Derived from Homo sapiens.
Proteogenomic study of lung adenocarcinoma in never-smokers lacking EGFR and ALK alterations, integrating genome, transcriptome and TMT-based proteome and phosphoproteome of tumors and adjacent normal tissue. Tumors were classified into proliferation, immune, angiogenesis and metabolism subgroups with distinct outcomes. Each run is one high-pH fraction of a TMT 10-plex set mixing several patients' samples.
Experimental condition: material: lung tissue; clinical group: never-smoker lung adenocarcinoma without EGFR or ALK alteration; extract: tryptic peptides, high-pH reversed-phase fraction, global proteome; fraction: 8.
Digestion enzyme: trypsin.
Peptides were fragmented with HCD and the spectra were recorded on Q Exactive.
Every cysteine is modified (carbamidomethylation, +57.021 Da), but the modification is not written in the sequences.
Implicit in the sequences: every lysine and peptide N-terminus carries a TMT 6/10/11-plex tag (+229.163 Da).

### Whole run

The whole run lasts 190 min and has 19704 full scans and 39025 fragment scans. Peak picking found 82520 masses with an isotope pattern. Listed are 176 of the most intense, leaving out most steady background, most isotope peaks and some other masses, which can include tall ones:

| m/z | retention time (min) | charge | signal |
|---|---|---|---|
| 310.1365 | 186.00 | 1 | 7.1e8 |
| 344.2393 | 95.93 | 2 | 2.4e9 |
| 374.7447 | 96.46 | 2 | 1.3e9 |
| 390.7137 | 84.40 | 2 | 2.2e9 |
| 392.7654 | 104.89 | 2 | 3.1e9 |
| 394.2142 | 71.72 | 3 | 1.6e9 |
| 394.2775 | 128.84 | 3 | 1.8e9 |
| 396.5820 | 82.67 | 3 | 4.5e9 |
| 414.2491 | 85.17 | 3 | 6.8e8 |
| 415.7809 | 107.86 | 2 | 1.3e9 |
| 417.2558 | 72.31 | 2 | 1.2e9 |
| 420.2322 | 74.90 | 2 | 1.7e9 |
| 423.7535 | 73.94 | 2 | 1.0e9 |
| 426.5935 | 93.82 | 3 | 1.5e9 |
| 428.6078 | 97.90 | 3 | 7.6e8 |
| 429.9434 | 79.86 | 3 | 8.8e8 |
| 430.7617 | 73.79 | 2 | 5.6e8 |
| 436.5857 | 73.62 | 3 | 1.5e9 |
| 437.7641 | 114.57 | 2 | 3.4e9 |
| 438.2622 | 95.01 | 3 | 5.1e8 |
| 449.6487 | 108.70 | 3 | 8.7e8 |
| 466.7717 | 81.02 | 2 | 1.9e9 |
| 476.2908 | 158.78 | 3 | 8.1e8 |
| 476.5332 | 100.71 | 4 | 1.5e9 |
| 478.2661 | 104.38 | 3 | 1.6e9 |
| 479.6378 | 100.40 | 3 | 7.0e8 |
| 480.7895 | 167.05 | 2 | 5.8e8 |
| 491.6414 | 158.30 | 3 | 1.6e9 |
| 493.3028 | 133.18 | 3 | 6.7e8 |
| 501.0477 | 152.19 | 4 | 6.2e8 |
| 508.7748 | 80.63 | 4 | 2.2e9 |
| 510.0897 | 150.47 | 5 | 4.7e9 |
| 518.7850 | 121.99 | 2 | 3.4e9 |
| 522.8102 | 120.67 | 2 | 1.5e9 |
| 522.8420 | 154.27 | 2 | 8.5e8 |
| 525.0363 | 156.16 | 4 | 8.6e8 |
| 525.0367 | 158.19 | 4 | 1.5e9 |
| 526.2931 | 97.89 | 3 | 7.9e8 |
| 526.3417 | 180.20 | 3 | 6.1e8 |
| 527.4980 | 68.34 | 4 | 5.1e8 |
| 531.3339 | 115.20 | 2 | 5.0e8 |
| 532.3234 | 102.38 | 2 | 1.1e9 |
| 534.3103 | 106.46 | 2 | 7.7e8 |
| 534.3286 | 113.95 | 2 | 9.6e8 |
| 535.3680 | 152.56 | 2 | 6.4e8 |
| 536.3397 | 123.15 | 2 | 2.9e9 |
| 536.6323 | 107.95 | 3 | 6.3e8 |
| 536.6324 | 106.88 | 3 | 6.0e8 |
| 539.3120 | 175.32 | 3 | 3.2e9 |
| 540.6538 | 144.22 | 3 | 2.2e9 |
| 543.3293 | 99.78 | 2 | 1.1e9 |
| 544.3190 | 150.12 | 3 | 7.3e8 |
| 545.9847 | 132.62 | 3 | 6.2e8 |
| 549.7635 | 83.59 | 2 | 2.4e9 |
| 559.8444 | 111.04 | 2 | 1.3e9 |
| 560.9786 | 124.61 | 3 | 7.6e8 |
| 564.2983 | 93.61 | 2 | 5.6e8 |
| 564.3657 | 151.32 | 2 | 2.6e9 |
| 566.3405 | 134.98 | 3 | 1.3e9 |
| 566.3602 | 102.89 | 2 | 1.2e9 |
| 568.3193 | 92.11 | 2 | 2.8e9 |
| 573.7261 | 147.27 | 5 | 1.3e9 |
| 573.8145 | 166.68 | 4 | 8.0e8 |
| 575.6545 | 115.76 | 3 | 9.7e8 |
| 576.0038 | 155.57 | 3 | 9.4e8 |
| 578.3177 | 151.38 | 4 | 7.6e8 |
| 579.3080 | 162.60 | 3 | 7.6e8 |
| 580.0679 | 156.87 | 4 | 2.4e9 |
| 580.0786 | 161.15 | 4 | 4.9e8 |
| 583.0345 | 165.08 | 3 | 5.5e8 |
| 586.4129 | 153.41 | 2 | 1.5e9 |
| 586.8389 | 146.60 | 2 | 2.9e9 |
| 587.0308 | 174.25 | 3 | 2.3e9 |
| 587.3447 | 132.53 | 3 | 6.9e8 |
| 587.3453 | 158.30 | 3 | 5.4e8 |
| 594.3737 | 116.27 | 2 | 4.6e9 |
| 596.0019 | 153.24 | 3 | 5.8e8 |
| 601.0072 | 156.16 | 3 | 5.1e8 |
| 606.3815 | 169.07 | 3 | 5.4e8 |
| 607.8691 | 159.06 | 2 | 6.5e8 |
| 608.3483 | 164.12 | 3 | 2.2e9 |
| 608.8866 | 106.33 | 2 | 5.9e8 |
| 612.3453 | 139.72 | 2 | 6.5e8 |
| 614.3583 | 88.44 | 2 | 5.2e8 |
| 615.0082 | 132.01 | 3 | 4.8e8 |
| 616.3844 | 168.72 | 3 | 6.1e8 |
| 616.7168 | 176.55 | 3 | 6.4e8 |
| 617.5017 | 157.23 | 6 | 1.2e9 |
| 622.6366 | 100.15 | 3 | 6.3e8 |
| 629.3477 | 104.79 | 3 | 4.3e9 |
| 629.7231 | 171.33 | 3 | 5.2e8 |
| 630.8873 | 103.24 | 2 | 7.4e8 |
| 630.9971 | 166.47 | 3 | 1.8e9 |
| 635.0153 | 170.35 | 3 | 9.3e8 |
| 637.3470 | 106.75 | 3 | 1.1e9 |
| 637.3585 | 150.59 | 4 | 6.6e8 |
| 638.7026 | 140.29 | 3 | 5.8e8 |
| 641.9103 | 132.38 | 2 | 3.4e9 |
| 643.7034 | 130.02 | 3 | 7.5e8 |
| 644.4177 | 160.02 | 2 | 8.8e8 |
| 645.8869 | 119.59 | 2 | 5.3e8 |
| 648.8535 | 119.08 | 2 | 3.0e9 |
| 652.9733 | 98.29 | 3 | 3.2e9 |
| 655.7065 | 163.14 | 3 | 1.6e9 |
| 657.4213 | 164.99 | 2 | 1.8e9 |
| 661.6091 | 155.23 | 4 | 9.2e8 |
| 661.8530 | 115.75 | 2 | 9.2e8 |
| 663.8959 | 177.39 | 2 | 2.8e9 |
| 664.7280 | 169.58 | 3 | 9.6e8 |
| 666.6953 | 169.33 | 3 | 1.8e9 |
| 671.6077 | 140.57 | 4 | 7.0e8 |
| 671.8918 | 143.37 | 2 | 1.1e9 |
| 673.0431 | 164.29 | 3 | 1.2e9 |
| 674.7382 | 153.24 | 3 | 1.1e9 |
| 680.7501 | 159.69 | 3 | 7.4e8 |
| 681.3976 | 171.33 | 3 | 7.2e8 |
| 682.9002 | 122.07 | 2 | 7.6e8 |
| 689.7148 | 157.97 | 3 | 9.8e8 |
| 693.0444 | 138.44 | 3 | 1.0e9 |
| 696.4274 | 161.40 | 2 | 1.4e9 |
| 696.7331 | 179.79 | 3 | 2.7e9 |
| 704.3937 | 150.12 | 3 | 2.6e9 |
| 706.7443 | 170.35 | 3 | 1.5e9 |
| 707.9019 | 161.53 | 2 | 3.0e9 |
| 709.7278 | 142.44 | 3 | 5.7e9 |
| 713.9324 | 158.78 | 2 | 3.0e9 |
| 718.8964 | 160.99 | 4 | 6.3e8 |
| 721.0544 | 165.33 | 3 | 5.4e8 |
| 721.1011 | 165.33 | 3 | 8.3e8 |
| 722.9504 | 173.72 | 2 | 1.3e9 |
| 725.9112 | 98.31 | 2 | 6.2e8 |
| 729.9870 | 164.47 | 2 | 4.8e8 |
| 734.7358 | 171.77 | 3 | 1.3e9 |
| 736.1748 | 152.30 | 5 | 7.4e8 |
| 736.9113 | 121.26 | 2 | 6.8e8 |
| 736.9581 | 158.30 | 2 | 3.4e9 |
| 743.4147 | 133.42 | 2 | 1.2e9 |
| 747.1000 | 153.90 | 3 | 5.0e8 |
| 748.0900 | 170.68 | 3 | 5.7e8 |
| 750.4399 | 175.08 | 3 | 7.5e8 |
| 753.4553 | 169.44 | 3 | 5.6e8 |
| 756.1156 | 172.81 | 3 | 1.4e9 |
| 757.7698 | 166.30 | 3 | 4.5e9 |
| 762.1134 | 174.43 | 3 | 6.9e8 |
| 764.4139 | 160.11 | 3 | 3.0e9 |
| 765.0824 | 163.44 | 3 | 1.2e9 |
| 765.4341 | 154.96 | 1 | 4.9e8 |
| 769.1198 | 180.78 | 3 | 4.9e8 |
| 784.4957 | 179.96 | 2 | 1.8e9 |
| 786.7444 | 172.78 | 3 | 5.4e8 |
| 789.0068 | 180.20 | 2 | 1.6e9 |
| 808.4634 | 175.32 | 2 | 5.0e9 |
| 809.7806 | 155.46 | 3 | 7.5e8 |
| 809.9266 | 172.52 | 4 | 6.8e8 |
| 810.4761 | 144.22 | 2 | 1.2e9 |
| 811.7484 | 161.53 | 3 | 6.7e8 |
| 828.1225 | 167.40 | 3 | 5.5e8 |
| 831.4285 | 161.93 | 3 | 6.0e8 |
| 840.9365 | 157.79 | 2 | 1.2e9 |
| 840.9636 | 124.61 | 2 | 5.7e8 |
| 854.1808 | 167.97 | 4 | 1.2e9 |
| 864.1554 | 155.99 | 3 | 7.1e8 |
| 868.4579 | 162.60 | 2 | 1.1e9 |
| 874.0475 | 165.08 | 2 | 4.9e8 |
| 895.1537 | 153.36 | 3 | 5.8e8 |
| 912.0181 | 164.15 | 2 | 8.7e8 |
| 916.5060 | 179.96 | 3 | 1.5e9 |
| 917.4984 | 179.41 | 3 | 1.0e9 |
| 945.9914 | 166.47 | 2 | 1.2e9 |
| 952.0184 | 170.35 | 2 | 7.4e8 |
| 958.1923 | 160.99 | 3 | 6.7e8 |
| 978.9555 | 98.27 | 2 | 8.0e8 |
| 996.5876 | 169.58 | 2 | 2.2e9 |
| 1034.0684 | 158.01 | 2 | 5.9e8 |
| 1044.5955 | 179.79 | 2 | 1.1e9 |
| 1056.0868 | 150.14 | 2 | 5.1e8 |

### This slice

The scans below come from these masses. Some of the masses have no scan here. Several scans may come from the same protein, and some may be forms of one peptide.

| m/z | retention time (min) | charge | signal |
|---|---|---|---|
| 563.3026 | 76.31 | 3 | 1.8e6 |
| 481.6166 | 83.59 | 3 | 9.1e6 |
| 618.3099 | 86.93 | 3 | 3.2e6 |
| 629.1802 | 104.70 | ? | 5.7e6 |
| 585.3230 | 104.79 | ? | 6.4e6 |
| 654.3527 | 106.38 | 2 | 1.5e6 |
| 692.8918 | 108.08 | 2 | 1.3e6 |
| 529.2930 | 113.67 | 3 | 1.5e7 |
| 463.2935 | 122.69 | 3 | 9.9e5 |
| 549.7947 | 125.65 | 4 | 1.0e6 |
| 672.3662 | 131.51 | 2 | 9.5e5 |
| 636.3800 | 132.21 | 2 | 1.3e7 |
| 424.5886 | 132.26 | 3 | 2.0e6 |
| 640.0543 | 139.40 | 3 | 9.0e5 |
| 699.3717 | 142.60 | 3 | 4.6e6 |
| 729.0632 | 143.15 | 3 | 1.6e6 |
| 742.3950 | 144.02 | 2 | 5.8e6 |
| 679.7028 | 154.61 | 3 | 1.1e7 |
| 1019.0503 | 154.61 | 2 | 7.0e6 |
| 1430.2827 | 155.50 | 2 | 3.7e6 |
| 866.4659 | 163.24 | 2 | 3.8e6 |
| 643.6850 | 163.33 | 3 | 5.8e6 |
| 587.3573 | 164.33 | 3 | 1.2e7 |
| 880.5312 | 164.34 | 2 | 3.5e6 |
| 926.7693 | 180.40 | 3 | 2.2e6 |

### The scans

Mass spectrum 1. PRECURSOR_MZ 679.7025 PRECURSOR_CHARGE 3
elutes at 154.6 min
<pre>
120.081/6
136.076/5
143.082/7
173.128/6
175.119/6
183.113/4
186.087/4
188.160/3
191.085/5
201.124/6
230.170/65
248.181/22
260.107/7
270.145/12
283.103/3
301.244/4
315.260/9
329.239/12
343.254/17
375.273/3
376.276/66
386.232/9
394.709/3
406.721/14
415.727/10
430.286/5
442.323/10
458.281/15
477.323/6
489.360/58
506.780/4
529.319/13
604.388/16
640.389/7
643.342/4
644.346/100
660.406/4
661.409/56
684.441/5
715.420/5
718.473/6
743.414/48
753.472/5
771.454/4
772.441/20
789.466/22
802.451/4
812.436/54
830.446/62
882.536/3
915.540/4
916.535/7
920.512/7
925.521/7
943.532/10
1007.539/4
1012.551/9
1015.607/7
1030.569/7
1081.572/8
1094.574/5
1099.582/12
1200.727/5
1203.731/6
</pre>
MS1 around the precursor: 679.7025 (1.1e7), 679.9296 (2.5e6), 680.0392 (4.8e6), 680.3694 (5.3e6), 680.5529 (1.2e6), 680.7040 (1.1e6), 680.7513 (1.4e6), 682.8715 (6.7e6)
Fragment annotation:
376.28,y1
489.36,y2
604.39,y3
661.41,y4
789.47,y5
920.51,y6
1007.54,y7
1094.57,y8
329.24,b1
458.28,b2
529.32,b3
644.35,b4
743.41,b5
830.45,b6
943.53,b7
1030.57,b8
771.45,y5-H2O
772.44,y5-NH3
386.23,y5-H2O(2+)
812.44,b6-H2O
925.52,b7-H2O
1012.55,b8-H2O
1099.58,b9-H2O
301.24,a1
430.29,a2
715.42,a5
802.45,a6
915.54,a7
173.13,internal SL-CO
183.11,internal SL-H2O
186.09,internal QG
201.12,internal SL
260.11,internal MQ
230.17,tag ion
Proposed peptides: {"VEADVSLSSMQGDLK": "99%"}

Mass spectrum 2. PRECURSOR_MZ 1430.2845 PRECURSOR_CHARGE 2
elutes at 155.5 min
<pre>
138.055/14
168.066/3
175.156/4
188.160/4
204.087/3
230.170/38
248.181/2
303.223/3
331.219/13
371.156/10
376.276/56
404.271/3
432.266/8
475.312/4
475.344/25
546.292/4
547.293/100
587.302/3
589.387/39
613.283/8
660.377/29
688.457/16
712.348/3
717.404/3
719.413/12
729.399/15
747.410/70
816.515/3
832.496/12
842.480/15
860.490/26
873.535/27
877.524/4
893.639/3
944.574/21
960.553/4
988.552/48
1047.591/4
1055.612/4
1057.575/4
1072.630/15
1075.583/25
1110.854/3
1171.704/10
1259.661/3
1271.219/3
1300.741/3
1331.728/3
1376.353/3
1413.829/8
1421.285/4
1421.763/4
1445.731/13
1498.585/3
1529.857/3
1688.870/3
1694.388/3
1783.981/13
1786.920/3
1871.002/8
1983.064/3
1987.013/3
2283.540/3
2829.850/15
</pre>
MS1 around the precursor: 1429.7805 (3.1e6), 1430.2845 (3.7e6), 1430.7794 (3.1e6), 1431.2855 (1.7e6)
Fragment annotation:
376.28,y1
475.34,y2
589.39,y3
688.46,y4
816.52,y5
873.54,y6
944.57,y7
1072.63,y8
1171.70,y9
1300.74,y10
1413.83,y11
1783.98,y15
1871.00,y16
331.22,b1
432.27,b2
547.29,b3
660.38,b4
747.41,b5
860.49,b6
988.55,b7
1075.58,b8
1259.66,b10
1445.73,b12
1786.92,b15
1055.61,y8-NH3
729.40,b5-H2O
842.48,b6-H2O
1057.58,b8-H2O
303.22,a1
404.27,a2
719.41,a5
832.50,a6
960.55,a7
1047.59,a8
371.16,internal PSAD
613.28,internal PSADLE
230.17,tag ion
Proposed peptides: {"TTDLSIQSPSADLEVQAGQVNVK picked at isotope +1": "99%"}

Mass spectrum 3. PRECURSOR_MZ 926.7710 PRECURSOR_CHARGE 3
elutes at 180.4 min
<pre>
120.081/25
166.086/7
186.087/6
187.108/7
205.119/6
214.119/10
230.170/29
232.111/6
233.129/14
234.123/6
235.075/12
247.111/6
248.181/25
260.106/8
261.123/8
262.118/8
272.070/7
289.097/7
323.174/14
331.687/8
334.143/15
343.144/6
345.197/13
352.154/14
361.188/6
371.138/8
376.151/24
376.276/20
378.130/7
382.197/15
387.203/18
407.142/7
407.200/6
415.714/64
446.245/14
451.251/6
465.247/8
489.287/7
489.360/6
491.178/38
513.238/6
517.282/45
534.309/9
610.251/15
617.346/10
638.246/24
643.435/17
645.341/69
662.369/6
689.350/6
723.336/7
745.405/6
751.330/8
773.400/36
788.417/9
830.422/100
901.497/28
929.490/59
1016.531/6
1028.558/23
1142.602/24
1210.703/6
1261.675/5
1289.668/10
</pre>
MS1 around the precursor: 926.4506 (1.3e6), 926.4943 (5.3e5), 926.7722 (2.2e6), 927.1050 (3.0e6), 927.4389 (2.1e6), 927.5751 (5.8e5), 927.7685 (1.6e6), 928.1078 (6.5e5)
Fragment annotation:
205.12,y2
352.15,y3
345.20,b1
446.25,b2
517.28,b3
645.34,b4
773.40,b5
830.42,b6
929.49,b7
1028.56,b8
1142.60,b9
1289.67,b10
187.11,y2-H2O
334.14,y3-H2O
489.29,a3
617.35,a4
745.41,a5
901.50,a7
1261.68,a10
186.09,internal QG
214.12,internal VN
232.11,internal CV-CO
233.13,internal PY-CO
234.12,internal NF-CO
235.08,internal M[Oxidation]S
247.11,internal VM[Oxidation]
260.11,internal CV
261.12,internal PY
262.12,internal NF
289.10,internal QC
361.19,internal VNF
376.15,internal PYD
378.13,internal DDF
407.14,internal CVM[Oxidation]
491.18,internal PYDD
638.25,internal PYDDF
751.33,internal PYDDFI
120.08,imm(F)
230.17,tag ion
Proposed peptides: {"DTAQQGVVNFPYDDFIQCVM[Oxidation]SV": "99%"}

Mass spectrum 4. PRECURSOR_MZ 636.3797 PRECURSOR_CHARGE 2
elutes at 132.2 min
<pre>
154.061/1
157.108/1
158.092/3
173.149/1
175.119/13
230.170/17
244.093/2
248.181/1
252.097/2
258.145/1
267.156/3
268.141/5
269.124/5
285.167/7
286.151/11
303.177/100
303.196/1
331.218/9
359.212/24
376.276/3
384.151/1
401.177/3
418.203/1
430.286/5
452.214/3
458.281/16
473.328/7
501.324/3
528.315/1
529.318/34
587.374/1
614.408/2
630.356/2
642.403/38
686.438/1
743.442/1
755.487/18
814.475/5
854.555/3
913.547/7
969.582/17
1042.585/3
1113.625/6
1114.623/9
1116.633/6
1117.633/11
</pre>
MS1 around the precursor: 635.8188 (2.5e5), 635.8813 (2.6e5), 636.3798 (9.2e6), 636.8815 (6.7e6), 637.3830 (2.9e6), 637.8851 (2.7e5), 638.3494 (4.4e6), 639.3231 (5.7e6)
Fragment annotation:
175.12,y1
303.18,y2
418.20,y3
630.36,y5
743.44,y6
814.48,y7
913.55,y8
359.21,b1
458.28,b2
529.32,b3
642.40,b4
755.49,b5
854.56,b6
969.58,b7
157.11,y1-H2O
158.09,y1-NH3
285.17,y2-H2O
286.15,y2-NH3
401.18,y3-NH3
331.22,a1
430.29,a2
501.32,a3
614.41,a4
244.09,internal DQ
230.17,tag ion
Proposed peptides: {"EVAIIVDQR": "99%"}

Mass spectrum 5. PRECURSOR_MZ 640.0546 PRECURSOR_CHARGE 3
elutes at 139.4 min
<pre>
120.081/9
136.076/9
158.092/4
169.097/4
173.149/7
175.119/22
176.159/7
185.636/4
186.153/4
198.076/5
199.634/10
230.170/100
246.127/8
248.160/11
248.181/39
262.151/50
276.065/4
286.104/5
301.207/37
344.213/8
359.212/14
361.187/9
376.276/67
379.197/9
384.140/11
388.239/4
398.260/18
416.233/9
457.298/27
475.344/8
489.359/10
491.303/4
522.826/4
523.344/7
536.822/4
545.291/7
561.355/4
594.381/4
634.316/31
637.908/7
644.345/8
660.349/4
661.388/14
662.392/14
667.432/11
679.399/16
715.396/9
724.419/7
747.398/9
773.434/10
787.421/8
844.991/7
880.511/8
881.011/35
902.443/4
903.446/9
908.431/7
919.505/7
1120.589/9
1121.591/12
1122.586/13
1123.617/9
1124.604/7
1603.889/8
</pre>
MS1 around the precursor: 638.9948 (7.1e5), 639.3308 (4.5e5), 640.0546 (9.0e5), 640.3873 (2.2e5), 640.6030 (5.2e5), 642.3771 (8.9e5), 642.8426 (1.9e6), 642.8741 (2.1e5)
Fragment annotation:
376.28,y1
489.36,y2
637.91,y7(2+)
416.23,b2
644.35,b4
536.82,b6(2+)
388.24,a2
230.17,tag ion
Proposed peptides: {"GEVEAKVEELK": "85%"}

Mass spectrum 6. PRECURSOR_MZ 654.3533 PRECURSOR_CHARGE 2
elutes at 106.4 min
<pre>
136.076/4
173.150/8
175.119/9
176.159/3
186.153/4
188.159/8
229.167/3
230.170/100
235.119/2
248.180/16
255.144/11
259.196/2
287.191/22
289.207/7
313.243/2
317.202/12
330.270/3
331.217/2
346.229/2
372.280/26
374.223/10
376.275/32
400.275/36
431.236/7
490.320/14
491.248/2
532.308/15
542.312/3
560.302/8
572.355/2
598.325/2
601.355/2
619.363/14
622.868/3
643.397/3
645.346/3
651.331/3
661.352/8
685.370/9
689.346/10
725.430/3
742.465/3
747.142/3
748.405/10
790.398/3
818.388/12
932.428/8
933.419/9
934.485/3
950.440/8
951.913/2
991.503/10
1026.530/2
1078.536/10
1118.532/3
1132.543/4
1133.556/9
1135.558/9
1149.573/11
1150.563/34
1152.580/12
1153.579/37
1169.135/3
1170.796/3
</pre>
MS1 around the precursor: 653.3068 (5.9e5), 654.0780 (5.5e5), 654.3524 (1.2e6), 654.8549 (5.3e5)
Fragment annotation:
376.28,y1
490.32,y2
619.36,y3
748.41,y4
934.49,y5
991.50,y6
317.20,b1
374.22,b2
560.30,b3
689.35,b4
818.39,b5
932.43,b6
601.36,y3-H2O
289.21,a1
346.23,a2
532.31,a3
661.35,a4
790.40,a5
645.35,precursor-H2O(2+)
230.17,tag ion
Proposed peptides: {"SGWEENK": "99%"}

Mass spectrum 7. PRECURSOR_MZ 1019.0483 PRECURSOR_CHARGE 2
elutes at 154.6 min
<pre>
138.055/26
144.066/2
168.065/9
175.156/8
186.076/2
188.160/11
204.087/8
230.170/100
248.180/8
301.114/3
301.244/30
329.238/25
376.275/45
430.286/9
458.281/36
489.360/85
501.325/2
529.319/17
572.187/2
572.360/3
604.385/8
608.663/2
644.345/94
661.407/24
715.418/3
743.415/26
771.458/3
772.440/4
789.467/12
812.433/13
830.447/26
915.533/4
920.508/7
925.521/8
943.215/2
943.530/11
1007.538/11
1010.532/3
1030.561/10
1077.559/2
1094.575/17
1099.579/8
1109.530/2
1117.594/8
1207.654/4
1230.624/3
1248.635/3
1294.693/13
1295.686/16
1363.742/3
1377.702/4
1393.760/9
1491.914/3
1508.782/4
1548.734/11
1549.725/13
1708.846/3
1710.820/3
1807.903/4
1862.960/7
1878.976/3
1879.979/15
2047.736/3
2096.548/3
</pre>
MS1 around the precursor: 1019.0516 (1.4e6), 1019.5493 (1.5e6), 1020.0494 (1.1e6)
Same neutral mass as scan 1, at another charge and at about the same time. Shared peaks include scan 1's y1, y2, y3, y4, y5, y6, y7 and y8.
Fragment annotation:
376.28,y1
489.36,y2
604.39,y3
661.41,y4
789.47,y5
920.51,y6
1007.54,y7
1094.58,y8
1207.65,y9
1294.69,y10
1393.76,y11
1508.78,y12
329.24,b1
458.28,b2
529.32,b3
644.35,b4
743.42,b5
830.45,b6
943.53,b7
1030.56,b8
1117.59,b9
1248.64,b10
1548.73,b13
771.46,y5-H2O
772.44,y5-NH3
812.43,b6-H2O
925.52,b7-H2O
1099.58,b9-H2O
1230.62,b10-H2O
301.24,a1
430.29,a2
501.33,a3
715.42,a5
915.53,a7
1010.53,precursor-NH3(2+)
301.11,internal QGD
230.17,tag ion
1295.69,y10 isotope
1549.73,b13 isotope
Proposed peptides: {"VEADVSLSSMQGDLK": "99%"}

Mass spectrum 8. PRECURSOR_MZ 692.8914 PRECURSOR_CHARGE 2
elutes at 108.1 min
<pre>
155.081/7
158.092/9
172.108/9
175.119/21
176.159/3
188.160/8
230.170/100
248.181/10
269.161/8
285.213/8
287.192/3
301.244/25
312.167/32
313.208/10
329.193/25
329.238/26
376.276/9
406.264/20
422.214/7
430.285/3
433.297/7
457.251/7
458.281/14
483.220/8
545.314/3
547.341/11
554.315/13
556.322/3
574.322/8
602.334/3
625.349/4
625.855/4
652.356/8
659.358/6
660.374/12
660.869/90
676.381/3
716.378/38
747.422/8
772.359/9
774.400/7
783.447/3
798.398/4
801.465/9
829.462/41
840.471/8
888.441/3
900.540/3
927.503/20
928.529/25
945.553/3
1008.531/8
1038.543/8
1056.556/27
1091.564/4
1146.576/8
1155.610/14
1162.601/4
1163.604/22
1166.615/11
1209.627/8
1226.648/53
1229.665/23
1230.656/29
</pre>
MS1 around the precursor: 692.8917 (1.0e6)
Fragment annotation:
175.12,y1
329.19,y3
457.25,y4
556.32,y5
783.45,y8
840.47,y9
927.50,y10
1056.56,y11
329.24,b1
458.28,b2
545.31,b3
602.33,b4
659.36,b5
716.38,b6
829.46,b7
928.53,b8
158.09,y1-NH3
312.17,y3-NH3
1038.54,y11-H2O
301.24,a1
430.29,a2
801.47,a7
900.54,a8
230.17,tag ion
Proposed peptides: {"VESGGGLVQPGR": "99%"}

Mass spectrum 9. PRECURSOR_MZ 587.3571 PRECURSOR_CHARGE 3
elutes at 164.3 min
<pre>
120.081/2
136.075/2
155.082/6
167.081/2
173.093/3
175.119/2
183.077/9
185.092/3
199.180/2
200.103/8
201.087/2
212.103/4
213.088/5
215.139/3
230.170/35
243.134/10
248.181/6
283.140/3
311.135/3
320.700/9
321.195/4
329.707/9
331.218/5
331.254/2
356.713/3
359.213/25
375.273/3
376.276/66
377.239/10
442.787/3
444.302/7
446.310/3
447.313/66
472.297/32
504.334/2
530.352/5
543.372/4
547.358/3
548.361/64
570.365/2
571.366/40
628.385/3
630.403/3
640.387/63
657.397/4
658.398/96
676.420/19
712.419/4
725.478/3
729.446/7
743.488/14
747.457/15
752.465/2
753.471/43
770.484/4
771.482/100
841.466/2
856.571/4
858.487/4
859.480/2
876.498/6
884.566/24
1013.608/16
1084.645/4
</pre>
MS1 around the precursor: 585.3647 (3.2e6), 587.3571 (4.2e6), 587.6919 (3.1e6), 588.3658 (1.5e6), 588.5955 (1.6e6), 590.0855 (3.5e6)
Fragment annotation:
376.28,y1
447.31,y2
548.36,y3
676.42,y4
747.46,y5
876.50,y6
359.21,b1
472.30,b2
571.37,b3
658.40,b4
771.48,b5
884.57,b6
1013.61,b7
1084.65,b8
530.35,y3-H2O
329.71,y4-H2O(2+)
729.45,y5-H2O
858.49,y6-H2O
859.48,y6-NH3
640.39,b4-H2O
753.47,b5-H2O
331.22,a1
444.30,a2
543.37,a3
630.40,a4
743.49,a5
856.57,a6
155.08,internal TA-H2O
173.09,internal TA
183.08,internal EA-H2O
200.10,internal AQ
201.09,internal EA
215.14,internal IE-CO
243.13,internal IE
230.17,tag ion
Proposed peptides: {"EIVSLIEAQTAK": "99%"}

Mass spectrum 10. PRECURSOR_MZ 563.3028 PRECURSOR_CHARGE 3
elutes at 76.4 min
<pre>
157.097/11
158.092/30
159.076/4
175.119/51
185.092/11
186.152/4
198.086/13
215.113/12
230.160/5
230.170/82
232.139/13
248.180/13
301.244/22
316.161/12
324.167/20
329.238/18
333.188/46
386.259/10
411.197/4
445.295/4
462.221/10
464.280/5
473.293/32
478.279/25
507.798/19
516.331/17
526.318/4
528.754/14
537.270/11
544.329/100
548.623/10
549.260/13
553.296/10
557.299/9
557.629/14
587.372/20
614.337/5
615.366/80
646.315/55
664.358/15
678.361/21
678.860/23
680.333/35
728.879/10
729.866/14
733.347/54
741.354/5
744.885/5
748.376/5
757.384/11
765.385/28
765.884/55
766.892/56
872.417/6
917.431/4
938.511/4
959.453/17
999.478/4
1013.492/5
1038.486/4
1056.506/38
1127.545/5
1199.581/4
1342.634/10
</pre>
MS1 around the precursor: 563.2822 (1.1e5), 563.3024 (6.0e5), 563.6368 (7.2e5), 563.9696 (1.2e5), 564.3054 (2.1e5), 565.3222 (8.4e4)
Fragment annotation:
175.12,y1
232.14,y2
333.19,y3
549.26,y5
646.32,y6
733.35,y7
537.27,y10(2+)
680.33,y14(2+)
329.24,b1
386.26,b2
473.29,b3
544.33,b4
615.37,b5
478.28,b8(2+)
678.36,b12(2+)
728.88,b13(2+)
158.09,y1-NH3
215.11,y2-NH3
316.16,y3-NH3
872.42,y8-NH3
959.45,y9-NH3
1056.51,y10-NH3
528.75,y10-NH3(2+)
1127.55,y11-NH3
1342.63,y14-NH3
526.32,b4-H2O
301.24,a1
445.30,a3
516.33,a4
587.37,a5
557.30,precursor-H2O(3+)
557.63,precursor-NH3(3+)
157.10,internal PS-CO
159.08,internal SA
185.09,internal PS
230.17,tag ion
678.86,b12(2+) isotope
Proposed peptides: {"VGSAAPSRSPSETGR": "99%"}

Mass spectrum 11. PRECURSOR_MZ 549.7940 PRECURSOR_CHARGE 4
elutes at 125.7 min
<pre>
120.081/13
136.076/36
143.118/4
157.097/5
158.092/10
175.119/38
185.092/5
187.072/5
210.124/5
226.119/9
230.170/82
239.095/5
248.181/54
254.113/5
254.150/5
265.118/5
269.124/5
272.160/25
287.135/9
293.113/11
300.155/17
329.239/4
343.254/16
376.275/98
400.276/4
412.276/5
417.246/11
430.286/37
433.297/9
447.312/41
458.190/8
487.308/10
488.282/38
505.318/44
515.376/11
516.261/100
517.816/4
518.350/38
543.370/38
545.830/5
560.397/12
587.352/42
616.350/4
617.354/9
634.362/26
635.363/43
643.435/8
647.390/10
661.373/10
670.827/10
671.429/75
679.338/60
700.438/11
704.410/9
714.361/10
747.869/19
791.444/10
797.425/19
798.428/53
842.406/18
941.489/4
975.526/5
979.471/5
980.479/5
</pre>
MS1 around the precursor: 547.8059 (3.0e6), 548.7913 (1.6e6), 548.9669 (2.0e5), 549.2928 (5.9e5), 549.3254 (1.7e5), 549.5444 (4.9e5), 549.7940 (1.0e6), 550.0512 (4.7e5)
Fragment annotation:
175.12,y1
417.25,y3
488.28,y4
587.35,y5
700.44,y6
516.26,b3
679.34,b10(2+)
747.87,b11(2+)
158.09,y1-NH3
287.14,y2-NH3
670.83,b10-NH3(2+)
120.08,imm(F)
230.17,tag ion
Proposed peptides: {"NGDPQTPRFDHLVAIER picked at isotope +2": "99%"}

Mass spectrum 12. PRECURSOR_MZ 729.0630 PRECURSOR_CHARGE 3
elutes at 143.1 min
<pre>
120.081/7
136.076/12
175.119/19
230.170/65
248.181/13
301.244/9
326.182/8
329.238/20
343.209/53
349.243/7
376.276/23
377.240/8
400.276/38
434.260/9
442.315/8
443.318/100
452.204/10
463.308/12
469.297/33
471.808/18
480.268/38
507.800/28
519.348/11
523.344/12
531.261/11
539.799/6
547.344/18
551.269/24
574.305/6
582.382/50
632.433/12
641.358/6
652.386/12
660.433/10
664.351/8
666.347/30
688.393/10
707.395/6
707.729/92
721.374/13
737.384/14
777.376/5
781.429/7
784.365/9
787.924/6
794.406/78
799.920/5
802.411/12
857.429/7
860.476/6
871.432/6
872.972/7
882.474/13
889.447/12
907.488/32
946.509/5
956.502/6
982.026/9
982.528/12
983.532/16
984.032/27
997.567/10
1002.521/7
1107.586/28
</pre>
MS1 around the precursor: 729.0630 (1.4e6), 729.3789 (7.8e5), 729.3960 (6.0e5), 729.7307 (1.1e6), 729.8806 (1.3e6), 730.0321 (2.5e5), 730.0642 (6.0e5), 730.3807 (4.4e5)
Fragment annotation:
376.28,y1
523.34,y2
652.39,y3
781.43,y4
882.47,y5
1107.59,y7
377.24,b1
434.26,b2
547.34,b3
660.43,b4
539.80,b7(2+)
349.24,a1
519.35,a3
632.43,a4
707.73,precursor-CH4SO(3+)
120.08,imm(F)
230.17,tag ion
Proposed peptides: {"FGIIM[Oxidation]RDPQTEEFK": "90%"}

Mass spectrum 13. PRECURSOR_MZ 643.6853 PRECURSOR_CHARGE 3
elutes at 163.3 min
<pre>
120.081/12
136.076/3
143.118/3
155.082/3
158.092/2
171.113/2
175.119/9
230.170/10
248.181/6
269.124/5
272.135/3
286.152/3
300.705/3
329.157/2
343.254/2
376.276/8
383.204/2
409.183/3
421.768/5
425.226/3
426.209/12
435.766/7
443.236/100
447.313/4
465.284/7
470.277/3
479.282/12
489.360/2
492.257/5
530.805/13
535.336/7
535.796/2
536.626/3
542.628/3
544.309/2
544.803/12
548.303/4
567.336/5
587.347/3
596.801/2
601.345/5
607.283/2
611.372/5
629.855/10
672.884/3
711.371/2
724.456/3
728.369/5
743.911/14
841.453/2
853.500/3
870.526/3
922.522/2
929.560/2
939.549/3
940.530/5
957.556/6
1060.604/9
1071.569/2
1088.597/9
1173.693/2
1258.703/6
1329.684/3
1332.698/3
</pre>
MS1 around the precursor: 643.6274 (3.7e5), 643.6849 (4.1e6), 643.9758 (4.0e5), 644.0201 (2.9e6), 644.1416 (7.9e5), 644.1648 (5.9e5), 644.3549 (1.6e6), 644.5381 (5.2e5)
Fragment annotation:
175.12,y1
443.24,y4
728.37,y7
841.45,y8
343.25,b1
870.53,b5
435.77,b5(2+)
957.56,b6
479.28,b6(2+)
1088.60,b7
544.80,b7(2+)
601.35,b8(2+)
1258.70,b9
629.86,b9(2+)
743.91,b11(2+)
158.09,y1-NH3
272.14,y2-NH3
329.16,y3-NH3
425.23,y4-H2O
426.21,y4-NH3
611.37,b3-NH3
724.46,b4-NH3
853.50,b5-NH3
939.55,b6-H2O
940.53,b6-NH3
470.28,b6-H2O(2+)
1071.57,b7-NH3
535.80,b7-H2O(2+)
929.56,a6
1060.60,a7
143.12,internal IG-CO
155.08,internal PG
171.11,internal IG
269.12,internal PGN
286.15,internal RE
230.17,tag ion
Proposed peptides: {"IRELESMIGIDPGNR": "99%"}

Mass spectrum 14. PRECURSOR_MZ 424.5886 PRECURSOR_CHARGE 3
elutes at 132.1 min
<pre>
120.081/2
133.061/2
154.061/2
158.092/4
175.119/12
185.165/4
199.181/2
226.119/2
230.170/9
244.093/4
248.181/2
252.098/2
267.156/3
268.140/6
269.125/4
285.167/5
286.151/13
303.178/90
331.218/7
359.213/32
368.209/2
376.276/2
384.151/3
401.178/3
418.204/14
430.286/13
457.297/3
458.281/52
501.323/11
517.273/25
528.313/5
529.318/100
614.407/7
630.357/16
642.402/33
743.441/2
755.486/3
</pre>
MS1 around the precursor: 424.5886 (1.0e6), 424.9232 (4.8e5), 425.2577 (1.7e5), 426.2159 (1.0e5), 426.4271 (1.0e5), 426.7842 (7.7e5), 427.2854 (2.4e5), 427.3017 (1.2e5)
Same neutral mass as scan 4, in a different charge state and at about the same time. Recurring here: that scan's b3, b4, b5, y1, y2, y3, y5 and y6.
Fragment annotation:
175.12,y1
303.18,y2
418.20,y3
517.27,y4
630.36,y5
743.44,y6
359.21,b1
458.28,b2
529.32,b3
642.40,b4
755.49,b5
158.09,y1-NH3
285.17,y2-H2O
286.15,y2-NH3
401.18,y3-NH3
331.22,a1
430.29,a2
501.32,a3
614.41,a4
244.09,internal DQ
230.17,tag ion
Proposed peptides: {"EVAIIVDQR": "99%"}

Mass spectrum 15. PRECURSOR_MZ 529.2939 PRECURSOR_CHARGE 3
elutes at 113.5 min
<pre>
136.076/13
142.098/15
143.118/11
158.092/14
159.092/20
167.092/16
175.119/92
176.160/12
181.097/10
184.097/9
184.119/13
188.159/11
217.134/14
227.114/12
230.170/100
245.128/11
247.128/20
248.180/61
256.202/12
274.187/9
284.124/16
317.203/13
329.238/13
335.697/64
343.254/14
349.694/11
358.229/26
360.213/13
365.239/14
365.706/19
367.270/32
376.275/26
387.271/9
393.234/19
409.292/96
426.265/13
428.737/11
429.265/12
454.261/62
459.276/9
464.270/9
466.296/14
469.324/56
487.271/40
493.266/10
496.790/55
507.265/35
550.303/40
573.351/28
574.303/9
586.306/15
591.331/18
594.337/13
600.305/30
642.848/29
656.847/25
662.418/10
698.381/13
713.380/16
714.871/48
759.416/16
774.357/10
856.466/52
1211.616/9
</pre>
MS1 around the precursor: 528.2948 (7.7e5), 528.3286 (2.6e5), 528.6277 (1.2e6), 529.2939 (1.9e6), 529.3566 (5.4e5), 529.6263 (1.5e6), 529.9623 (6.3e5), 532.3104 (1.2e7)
Fragment annotation:
175.12,y1
274.19,y2
387.27,y3
573.35,y4
759.42,y6
856.47,y7
428.74,y7(2+)
550.30,y9(2+)
358.23,b1
487.27,b2
574.30,b3
365.71,b4(2+)
507.27,b7(2+)
600.31,b8(2+)
656.85,b9(2+)
158.09,y1-NH3
1211.62,y10-NH3
713.38,b4-NH3
459.28,a2
284.12,internal PGE
159.09,imm(W)
230.17,tag ion
Proposed peptides: {"QESRPGEWLVR": "99%"}

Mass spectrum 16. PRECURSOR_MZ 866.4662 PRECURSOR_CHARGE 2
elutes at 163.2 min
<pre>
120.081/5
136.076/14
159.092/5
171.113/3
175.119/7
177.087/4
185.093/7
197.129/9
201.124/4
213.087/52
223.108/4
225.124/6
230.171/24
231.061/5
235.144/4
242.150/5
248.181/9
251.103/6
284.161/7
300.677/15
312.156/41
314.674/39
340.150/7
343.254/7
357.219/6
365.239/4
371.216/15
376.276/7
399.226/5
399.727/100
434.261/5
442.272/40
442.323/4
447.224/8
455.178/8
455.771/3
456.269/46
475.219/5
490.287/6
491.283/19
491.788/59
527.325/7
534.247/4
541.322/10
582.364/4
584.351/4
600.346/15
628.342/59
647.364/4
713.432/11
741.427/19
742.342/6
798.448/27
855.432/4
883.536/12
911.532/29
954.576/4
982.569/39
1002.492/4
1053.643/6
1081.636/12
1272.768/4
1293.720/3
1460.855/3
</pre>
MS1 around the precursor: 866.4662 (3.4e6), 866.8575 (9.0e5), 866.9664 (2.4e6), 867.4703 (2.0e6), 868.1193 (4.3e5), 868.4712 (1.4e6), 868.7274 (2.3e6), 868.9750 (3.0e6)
Fragment annotation:
177.09,y2
340.15,y3
434.26,b2
491.28,b3
628.34,b4
741.43,b5
798.45,b6
911.53,b7
456.27,b7(2+)
982.57,b8
491.79,b8(2+)
1081.64,b9
541.32,b9(2+)
1293.72,b11
647.36,b11(2+)
600.35,a4
713.43,a5
883.54,a7
954.58,a8
1053.64,a9
242.15,internal GIA
312.16,internal VPD
475.22,internal PDVY
120.08,imm(F)
136.08,imm(Y)
230.17,tag ion
Proposed peptides: {"GFGHIGIAVPDVYSA": "99%"}

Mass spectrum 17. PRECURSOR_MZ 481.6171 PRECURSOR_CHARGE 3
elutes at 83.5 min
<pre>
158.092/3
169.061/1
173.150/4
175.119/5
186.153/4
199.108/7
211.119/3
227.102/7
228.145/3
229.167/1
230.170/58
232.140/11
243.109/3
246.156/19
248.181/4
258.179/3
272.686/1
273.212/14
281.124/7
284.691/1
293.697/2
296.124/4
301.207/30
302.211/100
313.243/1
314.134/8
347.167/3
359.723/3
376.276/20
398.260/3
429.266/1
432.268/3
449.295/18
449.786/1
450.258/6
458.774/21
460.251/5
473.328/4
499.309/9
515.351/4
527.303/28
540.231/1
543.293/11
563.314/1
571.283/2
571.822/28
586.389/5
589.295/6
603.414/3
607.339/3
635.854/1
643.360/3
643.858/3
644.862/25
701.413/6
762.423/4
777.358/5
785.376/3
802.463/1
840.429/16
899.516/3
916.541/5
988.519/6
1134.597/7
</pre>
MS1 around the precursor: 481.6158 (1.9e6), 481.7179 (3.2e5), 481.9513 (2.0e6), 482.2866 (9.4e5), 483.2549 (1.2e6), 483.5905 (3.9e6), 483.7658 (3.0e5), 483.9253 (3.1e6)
Fragment annotation:
376.28,y1
603.41,y3
302.21,y3(2+)
359.72,y4(2+)
916.54,y6
458.77,y6(2+)
571.82,y8(2+)
301.21,b1
398.26,b2
527.30,b3
840.43,b6
515.35,y2-NH3
258.18,y2-NH3(2+)
586.39,y3-NH3
293.70,y3-NH3(2+)
701.41,y4-NH3
802.46,y5-NH3
899.52,y6-NH3
450.26,y6-NH3(2+)
563.31,y8-NH3(2+)
273.21,a1
499.31,a3
199.11,internal PT
227.10,internal PE
228.15,internal AR
296.12,internal PTD-H2O
314.13,internal PTD
540.23,internal PEPTD
230.17,tag ion
Proposed peptides: {"APEPTDARK": "99%"}

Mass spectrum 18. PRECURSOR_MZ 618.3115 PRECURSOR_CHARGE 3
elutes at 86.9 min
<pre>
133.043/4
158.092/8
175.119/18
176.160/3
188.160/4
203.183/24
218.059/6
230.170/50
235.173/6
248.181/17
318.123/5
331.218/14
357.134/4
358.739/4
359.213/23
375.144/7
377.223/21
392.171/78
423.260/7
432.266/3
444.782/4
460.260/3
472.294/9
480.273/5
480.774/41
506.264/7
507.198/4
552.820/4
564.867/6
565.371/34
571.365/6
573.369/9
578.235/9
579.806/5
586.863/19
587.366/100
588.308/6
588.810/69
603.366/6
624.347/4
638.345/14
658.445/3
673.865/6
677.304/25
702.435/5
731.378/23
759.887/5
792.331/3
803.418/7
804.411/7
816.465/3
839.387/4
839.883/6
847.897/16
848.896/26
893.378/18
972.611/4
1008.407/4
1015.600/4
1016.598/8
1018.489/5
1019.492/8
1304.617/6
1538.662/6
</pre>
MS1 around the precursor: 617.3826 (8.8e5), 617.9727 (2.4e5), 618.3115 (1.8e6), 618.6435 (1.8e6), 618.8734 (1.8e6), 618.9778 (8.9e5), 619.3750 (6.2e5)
Fragment annotation:
175.12,y1
392.17,y3
507.20,y4
578.24,y5
677.30,y6
792.33,y7
893.38,y8
1008.41,y9
359.21,b1
358.74,b2(2+)
423.26,b3(2+)
480.77,b4(2+)
588.81,b6(2+)
638.35,b7(2+)
673.87,b8(2+)
731.38,b9(2+)
759.89,b10(2+)
158.09,y1-NH3
318.12,y2-NH3
375.14,y3-NH3
579.81,b6-H2O(2+)
331.22,a1
218.06,internal GC
133.04,imm(C(cam))
230.17,tag ion
Proposed peptides: {"EKEDTDVADGCR": "99%"}

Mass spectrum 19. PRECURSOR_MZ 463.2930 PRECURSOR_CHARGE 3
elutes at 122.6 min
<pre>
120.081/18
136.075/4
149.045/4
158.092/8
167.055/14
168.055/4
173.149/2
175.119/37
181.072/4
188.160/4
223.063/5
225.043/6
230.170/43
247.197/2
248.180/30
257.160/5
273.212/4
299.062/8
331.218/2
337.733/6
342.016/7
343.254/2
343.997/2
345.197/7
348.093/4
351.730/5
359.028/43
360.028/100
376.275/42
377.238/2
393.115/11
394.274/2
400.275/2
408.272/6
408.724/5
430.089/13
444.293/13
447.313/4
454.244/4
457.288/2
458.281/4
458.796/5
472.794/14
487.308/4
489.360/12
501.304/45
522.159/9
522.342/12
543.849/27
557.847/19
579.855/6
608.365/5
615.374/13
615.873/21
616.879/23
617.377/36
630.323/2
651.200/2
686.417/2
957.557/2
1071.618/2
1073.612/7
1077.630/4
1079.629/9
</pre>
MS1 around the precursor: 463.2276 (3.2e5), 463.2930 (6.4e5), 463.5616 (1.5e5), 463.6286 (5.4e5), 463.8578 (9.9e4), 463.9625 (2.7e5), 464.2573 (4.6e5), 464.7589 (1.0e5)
Fragment annotation:
175.12,y1
444.29,y4
686.42,y6
522.34,y7(2+)
345.20,b1
351.73,b2(2+)
408.27,b3(2+)
472.79,b4(2+)
501.30,b5(2+)
557.85,b6(2+)
158.09,y1-NH3
257.16,y2-NH3
457.29,precursor-H2O(3+)
230.17,tag ion
Proposed peptides: {"DKLEGLVR": "99%"}

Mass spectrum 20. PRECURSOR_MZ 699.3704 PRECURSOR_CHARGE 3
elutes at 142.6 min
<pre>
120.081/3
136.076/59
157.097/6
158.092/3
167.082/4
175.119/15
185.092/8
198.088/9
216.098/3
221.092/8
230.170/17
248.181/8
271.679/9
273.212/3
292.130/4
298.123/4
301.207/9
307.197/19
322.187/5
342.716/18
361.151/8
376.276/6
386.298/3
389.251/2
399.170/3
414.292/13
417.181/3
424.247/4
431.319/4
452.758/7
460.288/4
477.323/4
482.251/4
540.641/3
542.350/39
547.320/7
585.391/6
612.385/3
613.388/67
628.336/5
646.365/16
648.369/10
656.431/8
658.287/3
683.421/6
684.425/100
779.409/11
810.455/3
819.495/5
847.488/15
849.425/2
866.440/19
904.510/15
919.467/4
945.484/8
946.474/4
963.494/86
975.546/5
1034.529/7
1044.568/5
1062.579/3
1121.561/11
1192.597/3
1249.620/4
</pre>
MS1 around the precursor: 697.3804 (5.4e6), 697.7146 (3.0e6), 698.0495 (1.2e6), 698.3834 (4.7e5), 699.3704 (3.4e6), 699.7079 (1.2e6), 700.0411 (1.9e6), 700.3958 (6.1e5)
Fragment annotation:
175.12,y1
389.25,y3
460.29,y4
547.32,y5
648.37,y6
779.41,y7
866.44,y8
963.49,y9
482.25,y9(2+)
1034.53,y10
1121.56,y11
1192.60,y12
1249.62,y13
301.21,b1
414.29,b2
542.35,b3
613.39,b4
684.43,b5
847.49,b6
904.51,b7
975.55,b8
1062.58,b9
158.09,y1-NH3
945.48,y9-H2O
946.47,y9-NH3
1044.57,b9-H2O
273.21,a1
386.30,a2
585.39,a4
656.43,a5
819.50,a6
157.10,internal PS-CO
167.08,internal PS-H2O
185.09,internal PS
198.09,internal GAS-H2O
216.10,internal GAS
221.09,internal YG
292.13,internal AYG
417.18,internal PSMT
136.08,imm(Y)
230.17,tag ion
Proposed peptides: {"ALQAAYGASAPSMTSATLR": "99%"}

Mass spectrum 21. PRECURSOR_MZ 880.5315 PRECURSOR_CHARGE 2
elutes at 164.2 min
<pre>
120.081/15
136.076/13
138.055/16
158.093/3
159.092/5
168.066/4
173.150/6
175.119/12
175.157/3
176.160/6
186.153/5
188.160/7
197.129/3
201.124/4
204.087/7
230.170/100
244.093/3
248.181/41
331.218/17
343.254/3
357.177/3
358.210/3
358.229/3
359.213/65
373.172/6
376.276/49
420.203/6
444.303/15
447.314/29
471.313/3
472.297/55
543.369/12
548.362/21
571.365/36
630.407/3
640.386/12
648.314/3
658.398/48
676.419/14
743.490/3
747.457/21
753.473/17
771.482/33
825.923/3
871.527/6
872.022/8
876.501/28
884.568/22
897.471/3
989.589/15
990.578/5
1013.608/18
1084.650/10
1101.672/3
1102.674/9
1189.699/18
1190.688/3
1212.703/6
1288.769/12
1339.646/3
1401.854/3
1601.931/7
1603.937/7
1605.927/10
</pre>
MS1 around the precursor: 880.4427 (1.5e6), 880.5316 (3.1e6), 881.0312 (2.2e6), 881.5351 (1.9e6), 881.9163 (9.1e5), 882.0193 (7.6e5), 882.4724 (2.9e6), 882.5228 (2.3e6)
The same neutral mass as scan 9, at another charge and at about the same time. Shared peaks include that scan's b7, b8, y1, y2, y3, y4, y5 and y6.
Fragment annotation:
376.28,y1
447.31,y2
548.36,y3
676.42,y4
747.46,y5
876.50,y6
989.59,y7
1102.67,y8
1189.70,y9
1288.77,y10
1401.85,y11
359.21,b1
472.30,b2
571.37,b3
658.40,b4
771.48,b5
884.57,b6
1013.61,b7
1084.65,b8
1212.70,b9
640.39,b4-H2O
753.47,b5-H2O
331.22,a1
444.30,a2
543.37,a3
630.41,a4
743.49,a5
871.53,precursor-H2O(2+)
872.02,precursor-NH3(2+)
201.12,internal SL
230.17,tag ion
Proposed peptides: {"EIVSLIEAQTAK": "99%"}

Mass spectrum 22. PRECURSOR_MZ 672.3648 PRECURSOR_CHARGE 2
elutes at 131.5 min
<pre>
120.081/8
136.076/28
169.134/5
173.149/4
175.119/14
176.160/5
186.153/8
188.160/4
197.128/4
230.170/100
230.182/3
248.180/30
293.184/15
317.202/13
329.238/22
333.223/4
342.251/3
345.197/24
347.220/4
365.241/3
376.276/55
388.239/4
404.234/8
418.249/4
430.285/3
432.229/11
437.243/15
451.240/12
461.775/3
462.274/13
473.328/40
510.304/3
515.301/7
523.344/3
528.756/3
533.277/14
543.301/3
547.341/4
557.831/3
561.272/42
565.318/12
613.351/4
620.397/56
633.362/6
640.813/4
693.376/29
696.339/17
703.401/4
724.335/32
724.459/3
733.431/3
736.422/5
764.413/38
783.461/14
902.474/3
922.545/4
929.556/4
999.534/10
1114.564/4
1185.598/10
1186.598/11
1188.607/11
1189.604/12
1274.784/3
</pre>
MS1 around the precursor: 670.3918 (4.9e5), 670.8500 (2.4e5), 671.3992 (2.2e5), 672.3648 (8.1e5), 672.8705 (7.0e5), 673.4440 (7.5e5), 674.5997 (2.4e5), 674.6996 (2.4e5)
Fragment annotation:
376.28,y1
523.34,y2
620.40,y3
783.46,y4
999.53,y6
345.20,b1
432.23,b2
561.27,b3
724.34,b4
317.20,a1
404.23,a2
533.28,a3
696.34,a4
120.08,imm(F)
136.08,imm(Y)
230.17,tag ion
Proposed peptides: {"DSEYPFK": "99%"}

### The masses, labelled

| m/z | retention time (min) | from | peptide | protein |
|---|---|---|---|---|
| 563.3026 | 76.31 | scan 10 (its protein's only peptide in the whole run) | VGSAAPSRSPSETGR | FAM8A1 (rests on one peptide) |
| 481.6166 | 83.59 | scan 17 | APEPTDARK | HTATSF1 |
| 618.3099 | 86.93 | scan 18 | EKEDTDVADGCR | AHNAK2 |
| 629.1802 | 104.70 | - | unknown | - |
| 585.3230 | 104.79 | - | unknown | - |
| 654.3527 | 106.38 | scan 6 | SGWEENK | PCF11 |
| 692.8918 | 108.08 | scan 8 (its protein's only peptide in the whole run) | VESGGGLVQPGR | IGHV3-9 (or a close relative) (rests on one peptide) |
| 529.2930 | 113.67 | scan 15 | QESRPGEWLVR | HTATIP2 |
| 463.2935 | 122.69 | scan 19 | DKLEGLVR | DGLUCY |
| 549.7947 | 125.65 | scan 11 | NGDPQTPRFDHLVAIER picked at isotope +2 | DGLUCY |
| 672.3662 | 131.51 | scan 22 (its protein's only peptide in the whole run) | DSEYPFK | CTSO (rests on one peptide) |
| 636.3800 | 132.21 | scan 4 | EVAIIVDQR | DGLUCY |
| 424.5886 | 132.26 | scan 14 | EVAIIVDQR | DGLUCY |
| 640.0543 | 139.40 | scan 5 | GEVEAKVEELK | HTATIP2 |
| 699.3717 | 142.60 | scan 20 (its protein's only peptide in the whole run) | ALQAAYGASAPSMTSATLR | AKR7A3 (rests on one peptide) |
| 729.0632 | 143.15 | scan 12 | FGIIM[Oxidation]RDPQTEEFK | HTATSF1 |
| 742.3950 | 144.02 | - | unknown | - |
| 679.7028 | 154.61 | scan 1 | VEADVSLSSMQGDLK | AHNAK2 |
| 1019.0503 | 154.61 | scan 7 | VEADVSLSSMQGDLK | AHNAK2 |
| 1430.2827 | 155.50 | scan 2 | TTDLSIQSPSADLEVQAGQVNVK picked at isotope +1 | AHNAK2 |
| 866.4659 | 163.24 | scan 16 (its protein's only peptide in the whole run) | GFGHIGIAVPDVYSA | GLO1 (rests on one peptide) |
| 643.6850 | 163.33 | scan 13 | IRELESMIGIDPGNR | DGLUCY |
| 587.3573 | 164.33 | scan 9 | EIVSLIEAQTAK | PCF11 |
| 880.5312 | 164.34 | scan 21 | EIVSLIEAQTAK | PCF11 |
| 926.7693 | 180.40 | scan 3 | DTAQQGVVNFPYDDFIQCVM[Oxidation]SV | SRI |

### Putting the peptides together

- Scans 1, 2, 7 and 18: 3 peptides of Protein AHNAK2 (AHNAK2, Q8IVF2). These scans cover residues 215-226, 863-877 and 1703-1725 of its 5795 residues.
- Scans 4, 11, 13, 14 and 19: 4 peptides of D-glutamate cyclase, mitochondrial (DGLUCY, Q7Z3D6). These scans cover residues 172-179, 295-309, 370-378 and 420-436 of its 616 residues.
- Scans 5 and 15: 2 peptides of Protein HTATIP2 (HTATIP2, Q9BUP3). These scans cover residues 148-158 and 175-185 of its 242 residues.
- Scans 6, 9 and 21: 2 peptides of Pre-mRNA cleavage complex 2 protein Pcf11 (PCF11, O94913). These scans cover residues 53-64 and 599-605 of its 1555 residues.
- Scans 12 and 17: 2 peptides of 17S U2 SnRNP complex component HTATSF1 (HTATSF1, O43719). These scans cover residues 105-113 and 156-169 of its 755 residues.